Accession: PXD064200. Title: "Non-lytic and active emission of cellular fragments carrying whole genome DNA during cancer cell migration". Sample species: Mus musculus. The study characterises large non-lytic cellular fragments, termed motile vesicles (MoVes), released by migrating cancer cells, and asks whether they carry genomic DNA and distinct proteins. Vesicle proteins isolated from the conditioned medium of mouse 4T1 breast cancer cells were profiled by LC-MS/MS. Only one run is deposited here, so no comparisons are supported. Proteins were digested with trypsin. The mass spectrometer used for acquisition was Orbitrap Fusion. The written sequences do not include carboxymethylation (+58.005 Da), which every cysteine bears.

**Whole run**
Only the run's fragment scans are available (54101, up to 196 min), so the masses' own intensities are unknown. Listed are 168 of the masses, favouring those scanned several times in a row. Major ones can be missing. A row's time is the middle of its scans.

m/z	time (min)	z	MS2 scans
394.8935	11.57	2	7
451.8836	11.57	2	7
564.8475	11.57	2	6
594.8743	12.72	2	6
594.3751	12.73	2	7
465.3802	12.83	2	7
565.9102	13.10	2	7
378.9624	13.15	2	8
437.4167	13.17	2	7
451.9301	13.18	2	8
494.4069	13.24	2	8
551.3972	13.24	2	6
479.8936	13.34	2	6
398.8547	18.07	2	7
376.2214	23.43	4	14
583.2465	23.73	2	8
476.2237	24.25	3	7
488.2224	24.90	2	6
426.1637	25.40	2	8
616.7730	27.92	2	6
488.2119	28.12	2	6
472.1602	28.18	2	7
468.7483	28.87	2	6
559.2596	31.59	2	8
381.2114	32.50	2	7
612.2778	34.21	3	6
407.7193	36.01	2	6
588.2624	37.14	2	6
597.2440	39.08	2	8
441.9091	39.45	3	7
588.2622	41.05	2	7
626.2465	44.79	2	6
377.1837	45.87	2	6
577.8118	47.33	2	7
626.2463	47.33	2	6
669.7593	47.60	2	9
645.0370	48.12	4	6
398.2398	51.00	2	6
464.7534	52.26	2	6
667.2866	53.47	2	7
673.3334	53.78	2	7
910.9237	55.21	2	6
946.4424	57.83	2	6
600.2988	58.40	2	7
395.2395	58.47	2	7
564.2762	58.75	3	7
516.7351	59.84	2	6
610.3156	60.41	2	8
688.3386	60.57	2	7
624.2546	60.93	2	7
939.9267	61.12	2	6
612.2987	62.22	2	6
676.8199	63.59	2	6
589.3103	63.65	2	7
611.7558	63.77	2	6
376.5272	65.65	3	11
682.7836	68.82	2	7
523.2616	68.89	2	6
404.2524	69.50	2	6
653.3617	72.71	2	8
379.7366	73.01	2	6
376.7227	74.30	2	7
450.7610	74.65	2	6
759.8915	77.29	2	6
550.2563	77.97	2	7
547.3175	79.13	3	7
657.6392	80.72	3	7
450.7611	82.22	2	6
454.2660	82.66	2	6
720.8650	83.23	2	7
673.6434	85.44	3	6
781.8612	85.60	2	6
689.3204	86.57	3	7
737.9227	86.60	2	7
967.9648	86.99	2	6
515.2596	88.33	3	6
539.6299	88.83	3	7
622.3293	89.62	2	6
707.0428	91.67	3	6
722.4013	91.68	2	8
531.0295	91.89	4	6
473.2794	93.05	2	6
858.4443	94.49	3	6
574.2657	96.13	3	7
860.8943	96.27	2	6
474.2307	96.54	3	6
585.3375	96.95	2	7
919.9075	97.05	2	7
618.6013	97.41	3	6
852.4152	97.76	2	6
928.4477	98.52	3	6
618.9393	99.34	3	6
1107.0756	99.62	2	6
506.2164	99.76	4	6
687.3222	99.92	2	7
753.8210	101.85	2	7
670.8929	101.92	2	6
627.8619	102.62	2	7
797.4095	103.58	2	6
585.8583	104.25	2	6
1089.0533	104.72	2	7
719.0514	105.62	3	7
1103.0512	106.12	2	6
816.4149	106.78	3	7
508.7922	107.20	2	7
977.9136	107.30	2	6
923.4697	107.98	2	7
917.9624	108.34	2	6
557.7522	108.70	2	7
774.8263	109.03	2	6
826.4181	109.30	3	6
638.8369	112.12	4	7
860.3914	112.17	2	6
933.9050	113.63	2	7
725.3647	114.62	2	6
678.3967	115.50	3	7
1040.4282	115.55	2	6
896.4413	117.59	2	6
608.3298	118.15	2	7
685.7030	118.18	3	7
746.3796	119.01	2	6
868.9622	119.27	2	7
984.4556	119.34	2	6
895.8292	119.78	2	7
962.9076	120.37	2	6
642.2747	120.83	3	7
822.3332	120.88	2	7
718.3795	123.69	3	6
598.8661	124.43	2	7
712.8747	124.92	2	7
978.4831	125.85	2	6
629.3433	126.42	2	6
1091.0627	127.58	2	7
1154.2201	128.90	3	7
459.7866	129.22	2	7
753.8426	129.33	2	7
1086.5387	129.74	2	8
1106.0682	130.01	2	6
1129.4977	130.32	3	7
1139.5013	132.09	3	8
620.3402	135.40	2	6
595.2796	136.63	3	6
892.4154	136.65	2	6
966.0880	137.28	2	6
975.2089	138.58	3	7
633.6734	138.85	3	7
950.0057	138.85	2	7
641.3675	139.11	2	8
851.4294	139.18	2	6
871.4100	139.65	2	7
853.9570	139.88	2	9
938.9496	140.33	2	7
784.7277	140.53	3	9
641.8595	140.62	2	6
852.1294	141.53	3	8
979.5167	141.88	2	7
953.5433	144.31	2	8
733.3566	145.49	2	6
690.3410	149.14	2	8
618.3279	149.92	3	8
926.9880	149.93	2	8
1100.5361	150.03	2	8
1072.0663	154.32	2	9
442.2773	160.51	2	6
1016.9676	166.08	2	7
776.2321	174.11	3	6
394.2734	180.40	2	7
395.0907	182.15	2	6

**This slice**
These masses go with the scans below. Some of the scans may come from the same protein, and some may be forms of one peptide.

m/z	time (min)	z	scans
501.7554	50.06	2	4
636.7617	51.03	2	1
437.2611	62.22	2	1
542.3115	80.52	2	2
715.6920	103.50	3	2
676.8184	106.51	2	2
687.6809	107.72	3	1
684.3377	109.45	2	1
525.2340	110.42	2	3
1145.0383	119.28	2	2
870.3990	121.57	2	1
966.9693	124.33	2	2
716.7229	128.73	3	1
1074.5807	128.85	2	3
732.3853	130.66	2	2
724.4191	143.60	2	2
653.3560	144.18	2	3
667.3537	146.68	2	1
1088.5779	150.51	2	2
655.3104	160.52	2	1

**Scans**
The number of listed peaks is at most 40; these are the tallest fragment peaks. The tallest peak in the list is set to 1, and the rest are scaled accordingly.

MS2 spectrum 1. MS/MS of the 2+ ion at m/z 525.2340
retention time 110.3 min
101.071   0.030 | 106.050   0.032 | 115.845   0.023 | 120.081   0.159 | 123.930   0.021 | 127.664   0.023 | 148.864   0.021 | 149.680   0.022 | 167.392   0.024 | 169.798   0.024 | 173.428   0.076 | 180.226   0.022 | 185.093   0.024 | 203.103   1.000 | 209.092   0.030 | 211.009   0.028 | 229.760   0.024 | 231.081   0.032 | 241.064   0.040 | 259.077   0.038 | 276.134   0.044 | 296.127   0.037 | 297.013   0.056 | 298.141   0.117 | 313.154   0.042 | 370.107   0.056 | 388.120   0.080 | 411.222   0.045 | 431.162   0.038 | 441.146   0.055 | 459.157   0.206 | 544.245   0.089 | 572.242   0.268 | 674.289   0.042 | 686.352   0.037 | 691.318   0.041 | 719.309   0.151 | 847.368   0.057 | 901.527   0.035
ID: CPEALFQPS (toss-up); alternatively CPEAIFQPS (toss-up)
Leucine and isoleucine cannot be told apart here.
Peak annotations for the leading candidate: 101.071 Q immonium, 106.050 y1, 120.081 F immonium, 185.093 y2-H2O, 203.103 y2, 231.081 a2, 241.064 b2-H2O, 259.077 b2, 276.134 int(FQ), 298.141 int(PEA), 313.154 y3-H2O, 370.107 b3-H2O, 388.120 b3, 411.222 int(PEAL), 431.162 a4, 441.146 b4-H2O, 459.157 b4, 544.245 a5, 572.242 b5, 686.352 int(PEALFQ), 691.318 a6, 719.309 b6, 847.368 b7

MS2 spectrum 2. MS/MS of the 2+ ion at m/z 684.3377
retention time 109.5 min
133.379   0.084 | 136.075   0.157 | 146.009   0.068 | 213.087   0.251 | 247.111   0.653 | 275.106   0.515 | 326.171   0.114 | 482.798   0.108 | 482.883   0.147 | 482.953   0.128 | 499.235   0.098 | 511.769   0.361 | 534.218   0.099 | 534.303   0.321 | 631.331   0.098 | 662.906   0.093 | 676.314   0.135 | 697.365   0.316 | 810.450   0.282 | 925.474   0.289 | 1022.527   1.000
ID: CLAPDIYPVYR (near certain)
Peak annotations: 136.075 Y immonium, 213.087 int(PD), 247.111 a2, 275.106 b2, 326.171 int(PDI), 511.769 y8++, 534.303 y4, 697.365 y5, 810.450 y6, 925.474 y7, 1022.527 y8

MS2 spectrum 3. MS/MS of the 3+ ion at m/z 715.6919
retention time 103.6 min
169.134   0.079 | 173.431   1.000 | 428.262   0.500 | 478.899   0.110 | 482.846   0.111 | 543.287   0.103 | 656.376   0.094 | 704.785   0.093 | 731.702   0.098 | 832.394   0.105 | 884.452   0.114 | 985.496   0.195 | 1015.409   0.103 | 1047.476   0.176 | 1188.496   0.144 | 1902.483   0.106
ID: KACADATLSQITNNIDPVGR (very likely)
Peak annotations: 428.262 y4, 543.287 y5, 656.376 y6, 832.394 b8, 884.452 y8, 985.496 y9, 1047.476 b10

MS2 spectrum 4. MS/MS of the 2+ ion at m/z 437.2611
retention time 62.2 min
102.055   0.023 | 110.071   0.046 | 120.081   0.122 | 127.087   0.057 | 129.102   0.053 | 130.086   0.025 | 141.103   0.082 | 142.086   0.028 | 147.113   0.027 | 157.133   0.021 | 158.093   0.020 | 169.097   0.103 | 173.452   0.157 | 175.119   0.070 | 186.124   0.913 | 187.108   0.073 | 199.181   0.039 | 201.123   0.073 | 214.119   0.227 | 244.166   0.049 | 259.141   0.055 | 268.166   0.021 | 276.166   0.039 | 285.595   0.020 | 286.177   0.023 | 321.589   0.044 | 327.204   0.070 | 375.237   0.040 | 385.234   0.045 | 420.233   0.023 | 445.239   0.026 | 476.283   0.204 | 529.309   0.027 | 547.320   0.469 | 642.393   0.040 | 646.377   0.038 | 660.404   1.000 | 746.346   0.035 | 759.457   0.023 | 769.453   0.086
ID: NVLATVTR (near certain)
Peak annotations: 158.093 y1-NH3, 175.119 y1, 186.124 a2, 201.123 int(TV), 214.119 b2, 259.141 y2-NH3, 268.166 int(LAT-H2O), 276.166 y2, 286.177 int(LAT), 327.204 b3, 375.237 y3, 476.283 y4, 529.309 y5-H2O, 547.320 y5, 642.393 y6-H2O, 660.404 y6

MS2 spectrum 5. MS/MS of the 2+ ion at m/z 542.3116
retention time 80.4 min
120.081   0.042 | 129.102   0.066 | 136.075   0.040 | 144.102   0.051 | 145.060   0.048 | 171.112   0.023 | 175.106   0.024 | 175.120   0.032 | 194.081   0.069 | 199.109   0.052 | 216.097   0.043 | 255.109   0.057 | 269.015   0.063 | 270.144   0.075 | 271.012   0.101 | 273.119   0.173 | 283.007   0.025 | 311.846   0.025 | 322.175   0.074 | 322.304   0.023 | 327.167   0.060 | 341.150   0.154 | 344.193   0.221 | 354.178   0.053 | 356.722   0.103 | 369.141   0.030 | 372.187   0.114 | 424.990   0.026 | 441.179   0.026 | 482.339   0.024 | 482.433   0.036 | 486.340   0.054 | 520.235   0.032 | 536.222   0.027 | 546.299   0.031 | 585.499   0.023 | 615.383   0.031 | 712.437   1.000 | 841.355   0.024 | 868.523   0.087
ID: SGAGVPEVVLR (near certain)
Peak annotations: 145.060 b2, 175.120 y1, 216.097 b3, 255.109 b4-H2O, 273.119 b4, 344.193 a5, 354.178 b5-H2O, 356.722 y6++, 372.187 b5, 486.340 y4, 615.383 y5, 712.437 y6, 868.523 y8

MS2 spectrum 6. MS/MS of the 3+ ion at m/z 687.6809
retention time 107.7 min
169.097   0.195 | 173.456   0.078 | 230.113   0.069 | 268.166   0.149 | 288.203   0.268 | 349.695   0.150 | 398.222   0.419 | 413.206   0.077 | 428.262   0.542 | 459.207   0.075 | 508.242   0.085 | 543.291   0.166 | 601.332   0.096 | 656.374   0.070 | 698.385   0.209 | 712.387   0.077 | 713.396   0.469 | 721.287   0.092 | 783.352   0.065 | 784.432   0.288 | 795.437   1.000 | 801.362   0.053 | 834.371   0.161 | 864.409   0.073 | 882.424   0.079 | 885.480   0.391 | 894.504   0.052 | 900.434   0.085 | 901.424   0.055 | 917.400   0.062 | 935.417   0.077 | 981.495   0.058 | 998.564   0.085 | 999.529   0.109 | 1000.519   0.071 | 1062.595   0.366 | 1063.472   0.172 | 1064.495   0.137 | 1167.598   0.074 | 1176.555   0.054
ID: KACGDSTLTQITAGLDPVGR (near certain)
Peak annotations: 230.113 int(TQ), 428.262 y4, 459.207 b9-H2O++, 543.291 y5, 656.374 y6, 713.396 y7, 721.287 b7, 784.432 y8, 834.371 b8, 885.480 y9, 917.400 b9-H2O, 935.417 b9, 998.564 y10, 1063.472 b10, 1176.555 b11

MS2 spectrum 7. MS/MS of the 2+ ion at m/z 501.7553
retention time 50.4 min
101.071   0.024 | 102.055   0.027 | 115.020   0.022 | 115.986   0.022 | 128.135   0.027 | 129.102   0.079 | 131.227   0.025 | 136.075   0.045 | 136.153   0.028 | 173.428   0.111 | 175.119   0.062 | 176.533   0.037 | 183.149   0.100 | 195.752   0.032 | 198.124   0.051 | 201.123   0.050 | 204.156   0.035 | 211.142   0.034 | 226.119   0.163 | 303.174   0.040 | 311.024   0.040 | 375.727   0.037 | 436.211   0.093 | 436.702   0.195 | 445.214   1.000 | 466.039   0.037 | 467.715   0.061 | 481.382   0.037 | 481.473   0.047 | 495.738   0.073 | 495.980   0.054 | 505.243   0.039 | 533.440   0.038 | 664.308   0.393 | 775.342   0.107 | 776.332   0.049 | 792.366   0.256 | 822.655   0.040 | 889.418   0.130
ID: IPQSCIQR (very likely)
Peak annotations: 101.071 Q immonium, 175.119 y1, 183.149 a2, 198.124 int(PQ-CO), 211.142 b2, 226.119 int(PQ), 303.174 y2, 436.211 y7-H2O++, 436.702 y7-NH3++, 445.214 y7++, 664.308 y5, 775.342 y6-NH3, 792.366 y6, 889.418 y7

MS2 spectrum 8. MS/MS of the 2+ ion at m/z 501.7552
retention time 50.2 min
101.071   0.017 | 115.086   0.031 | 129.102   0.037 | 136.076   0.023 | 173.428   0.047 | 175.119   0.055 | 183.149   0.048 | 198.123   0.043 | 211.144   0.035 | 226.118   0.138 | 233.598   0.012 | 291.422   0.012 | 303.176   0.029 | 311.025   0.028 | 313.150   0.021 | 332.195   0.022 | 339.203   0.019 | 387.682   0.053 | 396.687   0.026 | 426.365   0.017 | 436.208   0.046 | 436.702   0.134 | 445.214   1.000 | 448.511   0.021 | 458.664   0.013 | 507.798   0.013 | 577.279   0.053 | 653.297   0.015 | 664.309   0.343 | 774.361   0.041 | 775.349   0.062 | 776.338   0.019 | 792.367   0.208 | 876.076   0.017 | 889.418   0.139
The same precursor as scan 7 and at about the same time. Recurring here: that scan's b2, y1, y2, y5, y6, y7 and y7++.
ID: IPQSCIQR (near certain)
Peak annotations: 101.071 Q immonium, 175.119 y1, 183.149 a2, 198.123 int(PQ-CO), 211.144 b2, 226.118 int(PQ), 303.176 y2, 313.150 int(PQS), 339.203 b3, 387.682 y6-H2O++, 396.687 y6++, 436.208 y7-H2O++, 436.702 y7-NH3++, 445.214 y7++, 577.279 y4, 664.309 y5, 774.361 y6-H2O, 792.367 y6, 889.418 y7

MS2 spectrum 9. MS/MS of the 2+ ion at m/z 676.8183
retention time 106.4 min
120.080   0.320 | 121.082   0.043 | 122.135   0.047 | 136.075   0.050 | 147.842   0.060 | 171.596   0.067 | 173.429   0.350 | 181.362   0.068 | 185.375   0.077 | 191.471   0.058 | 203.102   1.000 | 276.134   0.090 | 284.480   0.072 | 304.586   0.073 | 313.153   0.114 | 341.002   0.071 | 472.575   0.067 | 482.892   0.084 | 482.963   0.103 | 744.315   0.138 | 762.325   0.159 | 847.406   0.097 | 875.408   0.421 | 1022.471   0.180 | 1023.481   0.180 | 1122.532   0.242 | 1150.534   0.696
ID: FRCPEALFQPS (toss-up); alternatively FRCPEAIFQPS (toss-up)
Leucine and isoleucine cannot be told apart here.
Peak annotations for the leading candidate: 120.080 F immonium, 203.102 y2, 276.134 int(FQ), 313.153 y3-H2O, 744.315 b6-H2O, 762.325 b6, 875.408 b7, 1022.471 b8, 1023.481 b8 isotope, 1122.532 a9, 1150.534 b9

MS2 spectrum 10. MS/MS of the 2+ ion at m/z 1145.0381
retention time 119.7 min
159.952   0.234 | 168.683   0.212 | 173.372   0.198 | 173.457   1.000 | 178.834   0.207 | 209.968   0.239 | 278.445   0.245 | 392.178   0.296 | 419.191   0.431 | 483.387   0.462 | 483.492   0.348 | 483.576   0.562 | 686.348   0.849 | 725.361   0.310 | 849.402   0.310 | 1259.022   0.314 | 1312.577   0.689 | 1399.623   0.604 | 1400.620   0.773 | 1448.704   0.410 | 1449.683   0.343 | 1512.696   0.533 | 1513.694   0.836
ID: DLYANTVLSGGTTM[+15.9949]YPDIADR (very likely)
Peak annotations: 392.178 b3, 686.348 y6, 849.402 y7, 1312.577 y12, 1399.623 y13, 1400.620 y13 isotope, 1448.704 y14-CH4SO, 1512.696 y14, 1513.694 y14 isotope

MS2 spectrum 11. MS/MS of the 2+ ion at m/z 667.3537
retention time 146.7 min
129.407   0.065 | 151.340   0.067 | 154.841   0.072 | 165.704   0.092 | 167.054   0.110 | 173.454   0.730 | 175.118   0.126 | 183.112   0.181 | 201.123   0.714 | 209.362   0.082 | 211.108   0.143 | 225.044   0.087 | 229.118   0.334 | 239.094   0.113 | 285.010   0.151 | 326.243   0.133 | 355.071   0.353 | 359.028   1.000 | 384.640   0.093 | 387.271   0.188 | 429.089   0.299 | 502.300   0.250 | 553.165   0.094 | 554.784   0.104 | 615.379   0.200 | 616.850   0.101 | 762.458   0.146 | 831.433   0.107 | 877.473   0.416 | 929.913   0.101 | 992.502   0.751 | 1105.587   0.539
ID: EVLDS[+27.9949]FLDLVR (very likely)
Peak annotations: 175.118 y1, 201.123 a2, 211.108 b2-H2O, 229.118 b2, 387.271 y3, 502.300 y4, 615.379 y5, 762.458 y6, 877.473 y7, 992.502 y8, 1105.587 y9

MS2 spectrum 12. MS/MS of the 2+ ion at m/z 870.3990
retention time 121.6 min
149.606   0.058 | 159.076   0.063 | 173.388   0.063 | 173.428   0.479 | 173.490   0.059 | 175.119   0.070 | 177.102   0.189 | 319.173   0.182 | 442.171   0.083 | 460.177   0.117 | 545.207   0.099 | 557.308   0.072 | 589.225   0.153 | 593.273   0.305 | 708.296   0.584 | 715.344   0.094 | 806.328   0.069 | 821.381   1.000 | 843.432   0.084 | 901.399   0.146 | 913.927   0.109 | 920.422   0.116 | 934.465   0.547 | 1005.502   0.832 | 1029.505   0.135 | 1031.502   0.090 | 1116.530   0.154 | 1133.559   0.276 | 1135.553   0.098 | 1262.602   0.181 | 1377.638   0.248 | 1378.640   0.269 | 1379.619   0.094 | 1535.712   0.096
ID: GFGTDEQAIIDCLGSR (near certain)
Peak annotations: 159.076 int(GT), 175.119 y1, 177.102 a2, 319.173 y3, 460.177 b5-H2O, 589.225 b6-H2O, 593.273 y5, 708.296 y6, 806.328 b8, 821.381 y7, 901.399 b9-H2O, 934.465 y8, 1005.502 y9, 1116.530 y10-NH3, 1133.559 y10, 1262.602 y11, 1377.638 y12, 1378.640 y12 isotope, 1535.712 y14

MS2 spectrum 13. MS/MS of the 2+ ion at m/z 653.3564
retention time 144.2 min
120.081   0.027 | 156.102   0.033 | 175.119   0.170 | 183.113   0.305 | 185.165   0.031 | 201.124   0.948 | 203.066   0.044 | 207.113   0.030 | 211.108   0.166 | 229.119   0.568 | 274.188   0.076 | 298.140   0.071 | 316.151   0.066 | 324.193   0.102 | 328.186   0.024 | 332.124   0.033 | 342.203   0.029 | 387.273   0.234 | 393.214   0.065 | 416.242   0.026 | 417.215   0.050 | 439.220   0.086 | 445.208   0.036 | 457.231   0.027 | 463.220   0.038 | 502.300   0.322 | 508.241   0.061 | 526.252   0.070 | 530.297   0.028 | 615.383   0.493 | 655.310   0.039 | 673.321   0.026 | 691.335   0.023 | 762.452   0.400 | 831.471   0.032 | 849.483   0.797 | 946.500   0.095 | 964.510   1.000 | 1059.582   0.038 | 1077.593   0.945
Relative to scan 11, the neutral mass is about 27.99 Da lighter. Shared peaks include that scan's b2, y1, y3, y4, y5 and y6. Shifted by that mass: scan 11's y7 to 849.483, y8 to 964.510, y9 to 1077.593.
ID: EVLDSFLDLVR (near certain)
Peak annotations: 120.081 F immonium, 175.119 y1, 201.124 a2, 203.066 int(DS), 211.108 b2-H2O, 229.119 b2, 274.188 y2, 298.140 int(LDS-H2O), 316.151 int(LDS), 324.193 b3-H2O, 328.186 int(VLD), 342.203 b3, 387.273 y3, 416.242 y7-H2O++, 439.220 b4-H2O, 457.231 b4, 463.220 int(LDSF), 502.300 y4, 526.252 b5-H2O, 530.297 y9-H2O++, 615.383 y5, 673.321 b6-H2O, 691.335 b6, 762.452 y6, 831.471 y7-H2O, 849.483 y7, 946.500 y8-H2O, 964.510 y8, 1059.582 y9-H2O, 1077.593 y9

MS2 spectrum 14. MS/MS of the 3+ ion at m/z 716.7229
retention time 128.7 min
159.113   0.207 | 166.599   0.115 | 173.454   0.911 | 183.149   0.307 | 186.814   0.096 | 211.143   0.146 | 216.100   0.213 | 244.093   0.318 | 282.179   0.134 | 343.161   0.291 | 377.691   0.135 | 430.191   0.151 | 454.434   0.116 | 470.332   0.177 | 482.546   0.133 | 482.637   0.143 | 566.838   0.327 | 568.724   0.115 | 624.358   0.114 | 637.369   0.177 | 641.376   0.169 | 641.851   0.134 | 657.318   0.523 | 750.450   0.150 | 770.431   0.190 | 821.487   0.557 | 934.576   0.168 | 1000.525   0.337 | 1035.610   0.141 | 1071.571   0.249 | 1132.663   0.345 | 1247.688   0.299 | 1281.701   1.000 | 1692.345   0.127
ID: NEVSLNPLPLATEEGNPLLK (very likely)
Peak annotations: 216.100 a2, 244.093 b2, 282.179 int(PLA), 343.161 b3, 430.191 b4, 470.332 y4, 657.318 b6, 770.431 y7, 1000.525 y9, 1071.571 y10, 1281.701 y12

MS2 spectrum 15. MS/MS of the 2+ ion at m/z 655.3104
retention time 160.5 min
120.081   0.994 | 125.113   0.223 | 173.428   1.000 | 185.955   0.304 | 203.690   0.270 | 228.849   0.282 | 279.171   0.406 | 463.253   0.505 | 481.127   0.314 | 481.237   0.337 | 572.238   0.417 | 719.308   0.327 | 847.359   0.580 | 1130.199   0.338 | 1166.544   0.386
ID: CPEALFQPSFL (toss-up); alternatively CPEAIFQPSFL (toss-up)
Leucine and isoleucine cannot be told apart here.
Peak annotations for the leading candidate: 120.081 F immonium, 279.171 y2, 463.253 y4, 572.238 b5, 719.308 b6, 847.359 b7

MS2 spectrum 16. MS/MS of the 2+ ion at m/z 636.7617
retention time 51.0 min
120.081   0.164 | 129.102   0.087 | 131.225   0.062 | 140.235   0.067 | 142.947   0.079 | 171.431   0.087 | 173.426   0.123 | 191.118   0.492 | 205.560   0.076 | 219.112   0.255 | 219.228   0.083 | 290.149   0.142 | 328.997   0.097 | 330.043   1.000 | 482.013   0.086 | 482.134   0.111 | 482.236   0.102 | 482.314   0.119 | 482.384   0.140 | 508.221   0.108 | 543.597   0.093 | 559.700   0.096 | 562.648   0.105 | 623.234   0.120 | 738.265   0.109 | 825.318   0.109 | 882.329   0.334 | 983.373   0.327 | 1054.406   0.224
ID: AFATGSDDATCR (near certain)
Peak annotations: 120.081 F immonium, 191.118 a2, 219.112 b2, 290.149 b3, 508.221 y4, 623.234 y5, 738.265 y6, 825.318 y7, 882.329 y8, 983.373 y9, 1054.406 y10

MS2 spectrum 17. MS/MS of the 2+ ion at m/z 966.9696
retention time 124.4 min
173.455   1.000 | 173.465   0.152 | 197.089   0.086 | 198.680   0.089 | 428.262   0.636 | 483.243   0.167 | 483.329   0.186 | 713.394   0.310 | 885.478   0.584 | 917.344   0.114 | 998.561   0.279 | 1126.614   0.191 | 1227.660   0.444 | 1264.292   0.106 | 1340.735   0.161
Relative to scan 6, the neutral mass is about 128.10 Da lighter. The peaks in common include scan 6's y4, y7, y9 and y10.
ID: ACGDSTLTQITAGLDPVGR (very likely)
Peak annotations: 428.262 y4, 713.394 y7, 885.478 y9, 998.561 y10, 1126.614 y11, 1227.660 y12, 1340.735 y13

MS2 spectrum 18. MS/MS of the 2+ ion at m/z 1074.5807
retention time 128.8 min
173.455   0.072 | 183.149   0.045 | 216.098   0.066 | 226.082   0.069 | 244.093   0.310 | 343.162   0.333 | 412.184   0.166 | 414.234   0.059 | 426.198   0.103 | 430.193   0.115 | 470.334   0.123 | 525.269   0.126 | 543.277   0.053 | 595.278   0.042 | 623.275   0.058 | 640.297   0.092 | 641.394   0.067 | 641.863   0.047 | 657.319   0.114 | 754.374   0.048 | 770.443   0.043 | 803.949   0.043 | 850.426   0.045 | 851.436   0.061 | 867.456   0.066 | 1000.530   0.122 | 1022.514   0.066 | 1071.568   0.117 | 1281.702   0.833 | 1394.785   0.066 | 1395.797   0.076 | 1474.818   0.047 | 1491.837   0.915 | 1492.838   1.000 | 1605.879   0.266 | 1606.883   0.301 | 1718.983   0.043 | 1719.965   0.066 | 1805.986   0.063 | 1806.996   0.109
The same neutral mass as scan 14, at another charge and at about the same time. The peaks in common include that scan's b3, b4, b6, y4, y7, y9, y10 and y12.
ID: NEVSLNPLPLATEEGNPLLK (near certain)
Peak annotations: 216.098 a2, 226.082 b2-H2O, 244.093 b2, 343.162 b3, 412.184 b4-H2O, 414.234 int(VSLN), 430.193 b4, 470.334 y4, 525.269 b5-H2O, 543.277 b5, 640.297 b6-NH3, 641.394 y6, 657.319 b6, 754.374 b7, 770.443 y7, 850.426 b8-NH3, 867.456 b8, 1000.530 y9, 1071.568 y10, 1281.702 y12, 1394.785 y13, 1395.797 y13 isotope, 1474.818 y14-NH3, 1491.837 y14, 1492.838 y14 isotope, 1605.879 y15, 1606.883 y15 isotope, 1718.983 y16, 1805.986 y17, 1806.996 y17 isotope

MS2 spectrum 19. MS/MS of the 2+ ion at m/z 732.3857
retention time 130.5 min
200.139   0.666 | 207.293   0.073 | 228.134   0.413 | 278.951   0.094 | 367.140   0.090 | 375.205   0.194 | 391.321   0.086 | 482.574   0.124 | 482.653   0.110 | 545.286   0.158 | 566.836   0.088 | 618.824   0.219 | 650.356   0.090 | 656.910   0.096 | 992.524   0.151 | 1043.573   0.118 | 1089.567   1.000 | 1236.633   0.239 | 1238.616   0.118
ID: NIFPS[+27.9949]NLVSAAFR (long shot)
Peak annotations: 200.139 a2, 228.134 b2, 375.205 b3, 545.286 y10++, 618.824 y11++, 650.356 y6, 992.524 y9, 1089.567 y10, 1236.633 y11

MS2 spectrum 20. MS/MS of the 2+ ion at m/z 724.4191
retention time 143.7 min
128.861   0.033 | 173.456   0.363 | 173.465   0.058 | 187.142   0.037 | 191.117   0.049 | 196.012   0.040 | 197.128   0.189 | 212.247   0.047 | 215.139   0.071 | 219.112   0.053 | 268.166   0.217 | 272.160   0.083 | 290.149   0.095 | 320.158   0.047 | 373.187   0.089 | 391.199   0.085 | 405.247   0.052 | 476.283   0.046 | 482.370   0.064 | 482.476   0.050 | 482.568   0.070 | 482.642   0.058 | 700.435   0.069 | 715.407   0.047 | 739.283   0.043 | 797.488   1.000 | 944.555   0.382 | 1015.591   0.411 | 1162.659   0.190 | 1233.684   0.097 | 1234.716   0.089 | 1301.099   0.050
ID: LTAFAFPGELLLR (near certain)
Peak annotations: 187.142 a2, 191.117 int(AF-CO), 197.128 b2-H2O, 215.139 b2, 219.112 int(AF), 268.166 b3-H2O, 290.149 int(AFA), 320.158 int(TAF), 373.187 int(AFPG), 391.199 int(TAFA), 700.435 y6, 715.407 precursor-H2O++, 797.488 y7, 944.555 y8, 1015.591 y9, 1162.659 y10

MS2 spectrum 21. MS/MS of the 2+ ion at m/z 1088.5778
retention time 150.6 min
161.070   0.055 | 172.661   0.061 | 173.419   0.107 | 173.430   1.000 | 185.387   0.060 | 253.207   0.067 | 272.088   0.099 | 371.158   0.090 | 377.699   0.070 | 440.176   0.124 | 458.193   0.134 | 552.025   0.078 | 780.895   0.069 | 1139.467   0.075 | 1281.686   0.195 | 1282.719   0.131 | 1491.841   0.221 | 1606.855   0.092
ID: [+27.9949]-NEVSLNPLPLATEEGNPLLK (long shot)
Peak annotations: 272.088 b2, 371.158 b3, 440.176 b4-H2O, 458.193 b4, 1281.686 y12, 1491.841 y14

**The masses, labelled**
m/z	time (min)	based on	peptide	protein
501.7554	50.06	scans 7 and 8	IPQSCIQR	Slc1a5
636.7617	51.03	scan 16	AFATGSDDATCR	Gnb1 (or a close relative)
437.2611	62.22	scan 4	NVLATVTR	Slc7a6
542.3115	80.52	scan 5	SGAGVPEVVLR	Ncstn
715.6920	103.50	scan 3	KACADATLSQITNNIDPVGR	Gnb1
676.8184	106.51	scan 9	FRCPEALFQPS (I or L uncertain)	Actg1 (or a close relative)
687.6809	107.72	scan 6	KACGDSTLTQITAGLDPVGR	Gnb2
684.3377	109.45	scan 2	CLAPDIYPVYR	Vcam1
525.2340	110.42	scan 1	CPEALFQPS (I or L uncertain)	Actg1 (or a close relative)
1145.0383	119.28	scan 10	DLYANTVLSGGTTM[+15.9949]YPDIADR	a variant or close relative of Actg1
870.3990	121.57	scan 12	GFGTDEQAIIDCLGSR	Anxa11
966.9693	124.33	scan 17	ACGDSTLTQITAGLDPVGR	Gnb2
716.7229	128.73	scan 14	NEVSLNPLPLATEEGNPLLK	Slc1a5
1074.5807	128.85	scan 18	NEVSLNPLPLATEEGNPLLK	Slc1a5
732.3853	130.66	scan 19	NIFPS[+27.9949]NLVSAAFR (only a guess)	Slc1a5, if the peptide is right
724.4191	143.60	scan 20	LTAFAFPGELLLR	Slc1a5
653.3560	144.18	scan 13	EVLDSFLDLVR	Slc1a5
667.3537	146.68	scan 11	EVLDS[+27.9949]FLDLVR	Slc1a5
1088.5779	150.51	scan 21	[+27.9949]-NEVSLNPLPLATEEGNPLLK (only a guess)	Slc1a5, if the peptide is right
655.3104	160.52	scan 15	CPEALFQPSFL (I or L uncertain)	Actg1 (or a close relative)

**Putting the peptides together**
- Scans 1, 9, 10 and 15: 4 peptides of Actin, cytoplasmic 2 (Actg1, P63260) or of its close relatives.
- Scans 3 and 16: 2 peptides of Guanine nucleotide-binding protein G(I)/G(S)/G(T) subunit beta-1 (Gnb1, P62874). These scans cover residues 23-42 and 240-251 of its 340 residues. 1 of the peptides could also come from a close relative.
- Scans 6 and 17: 2 peptides of Guanine nucleotide-binding protein G(I)/G(S)/G(T) subunit beta-2 (Gnb2, P62880). These scans cover residues 23-42 of its 340 residues.
- Scans 7, 8, 11, 13, 14, 18 and 20: 4 peptides of Amino acid transporter (Slc1a5, Q3UFR4). These scans cover residues 87-99, 182-192, 220-227 and 517-536 of its 555 residues. Scans 19 and 21 may belong here too.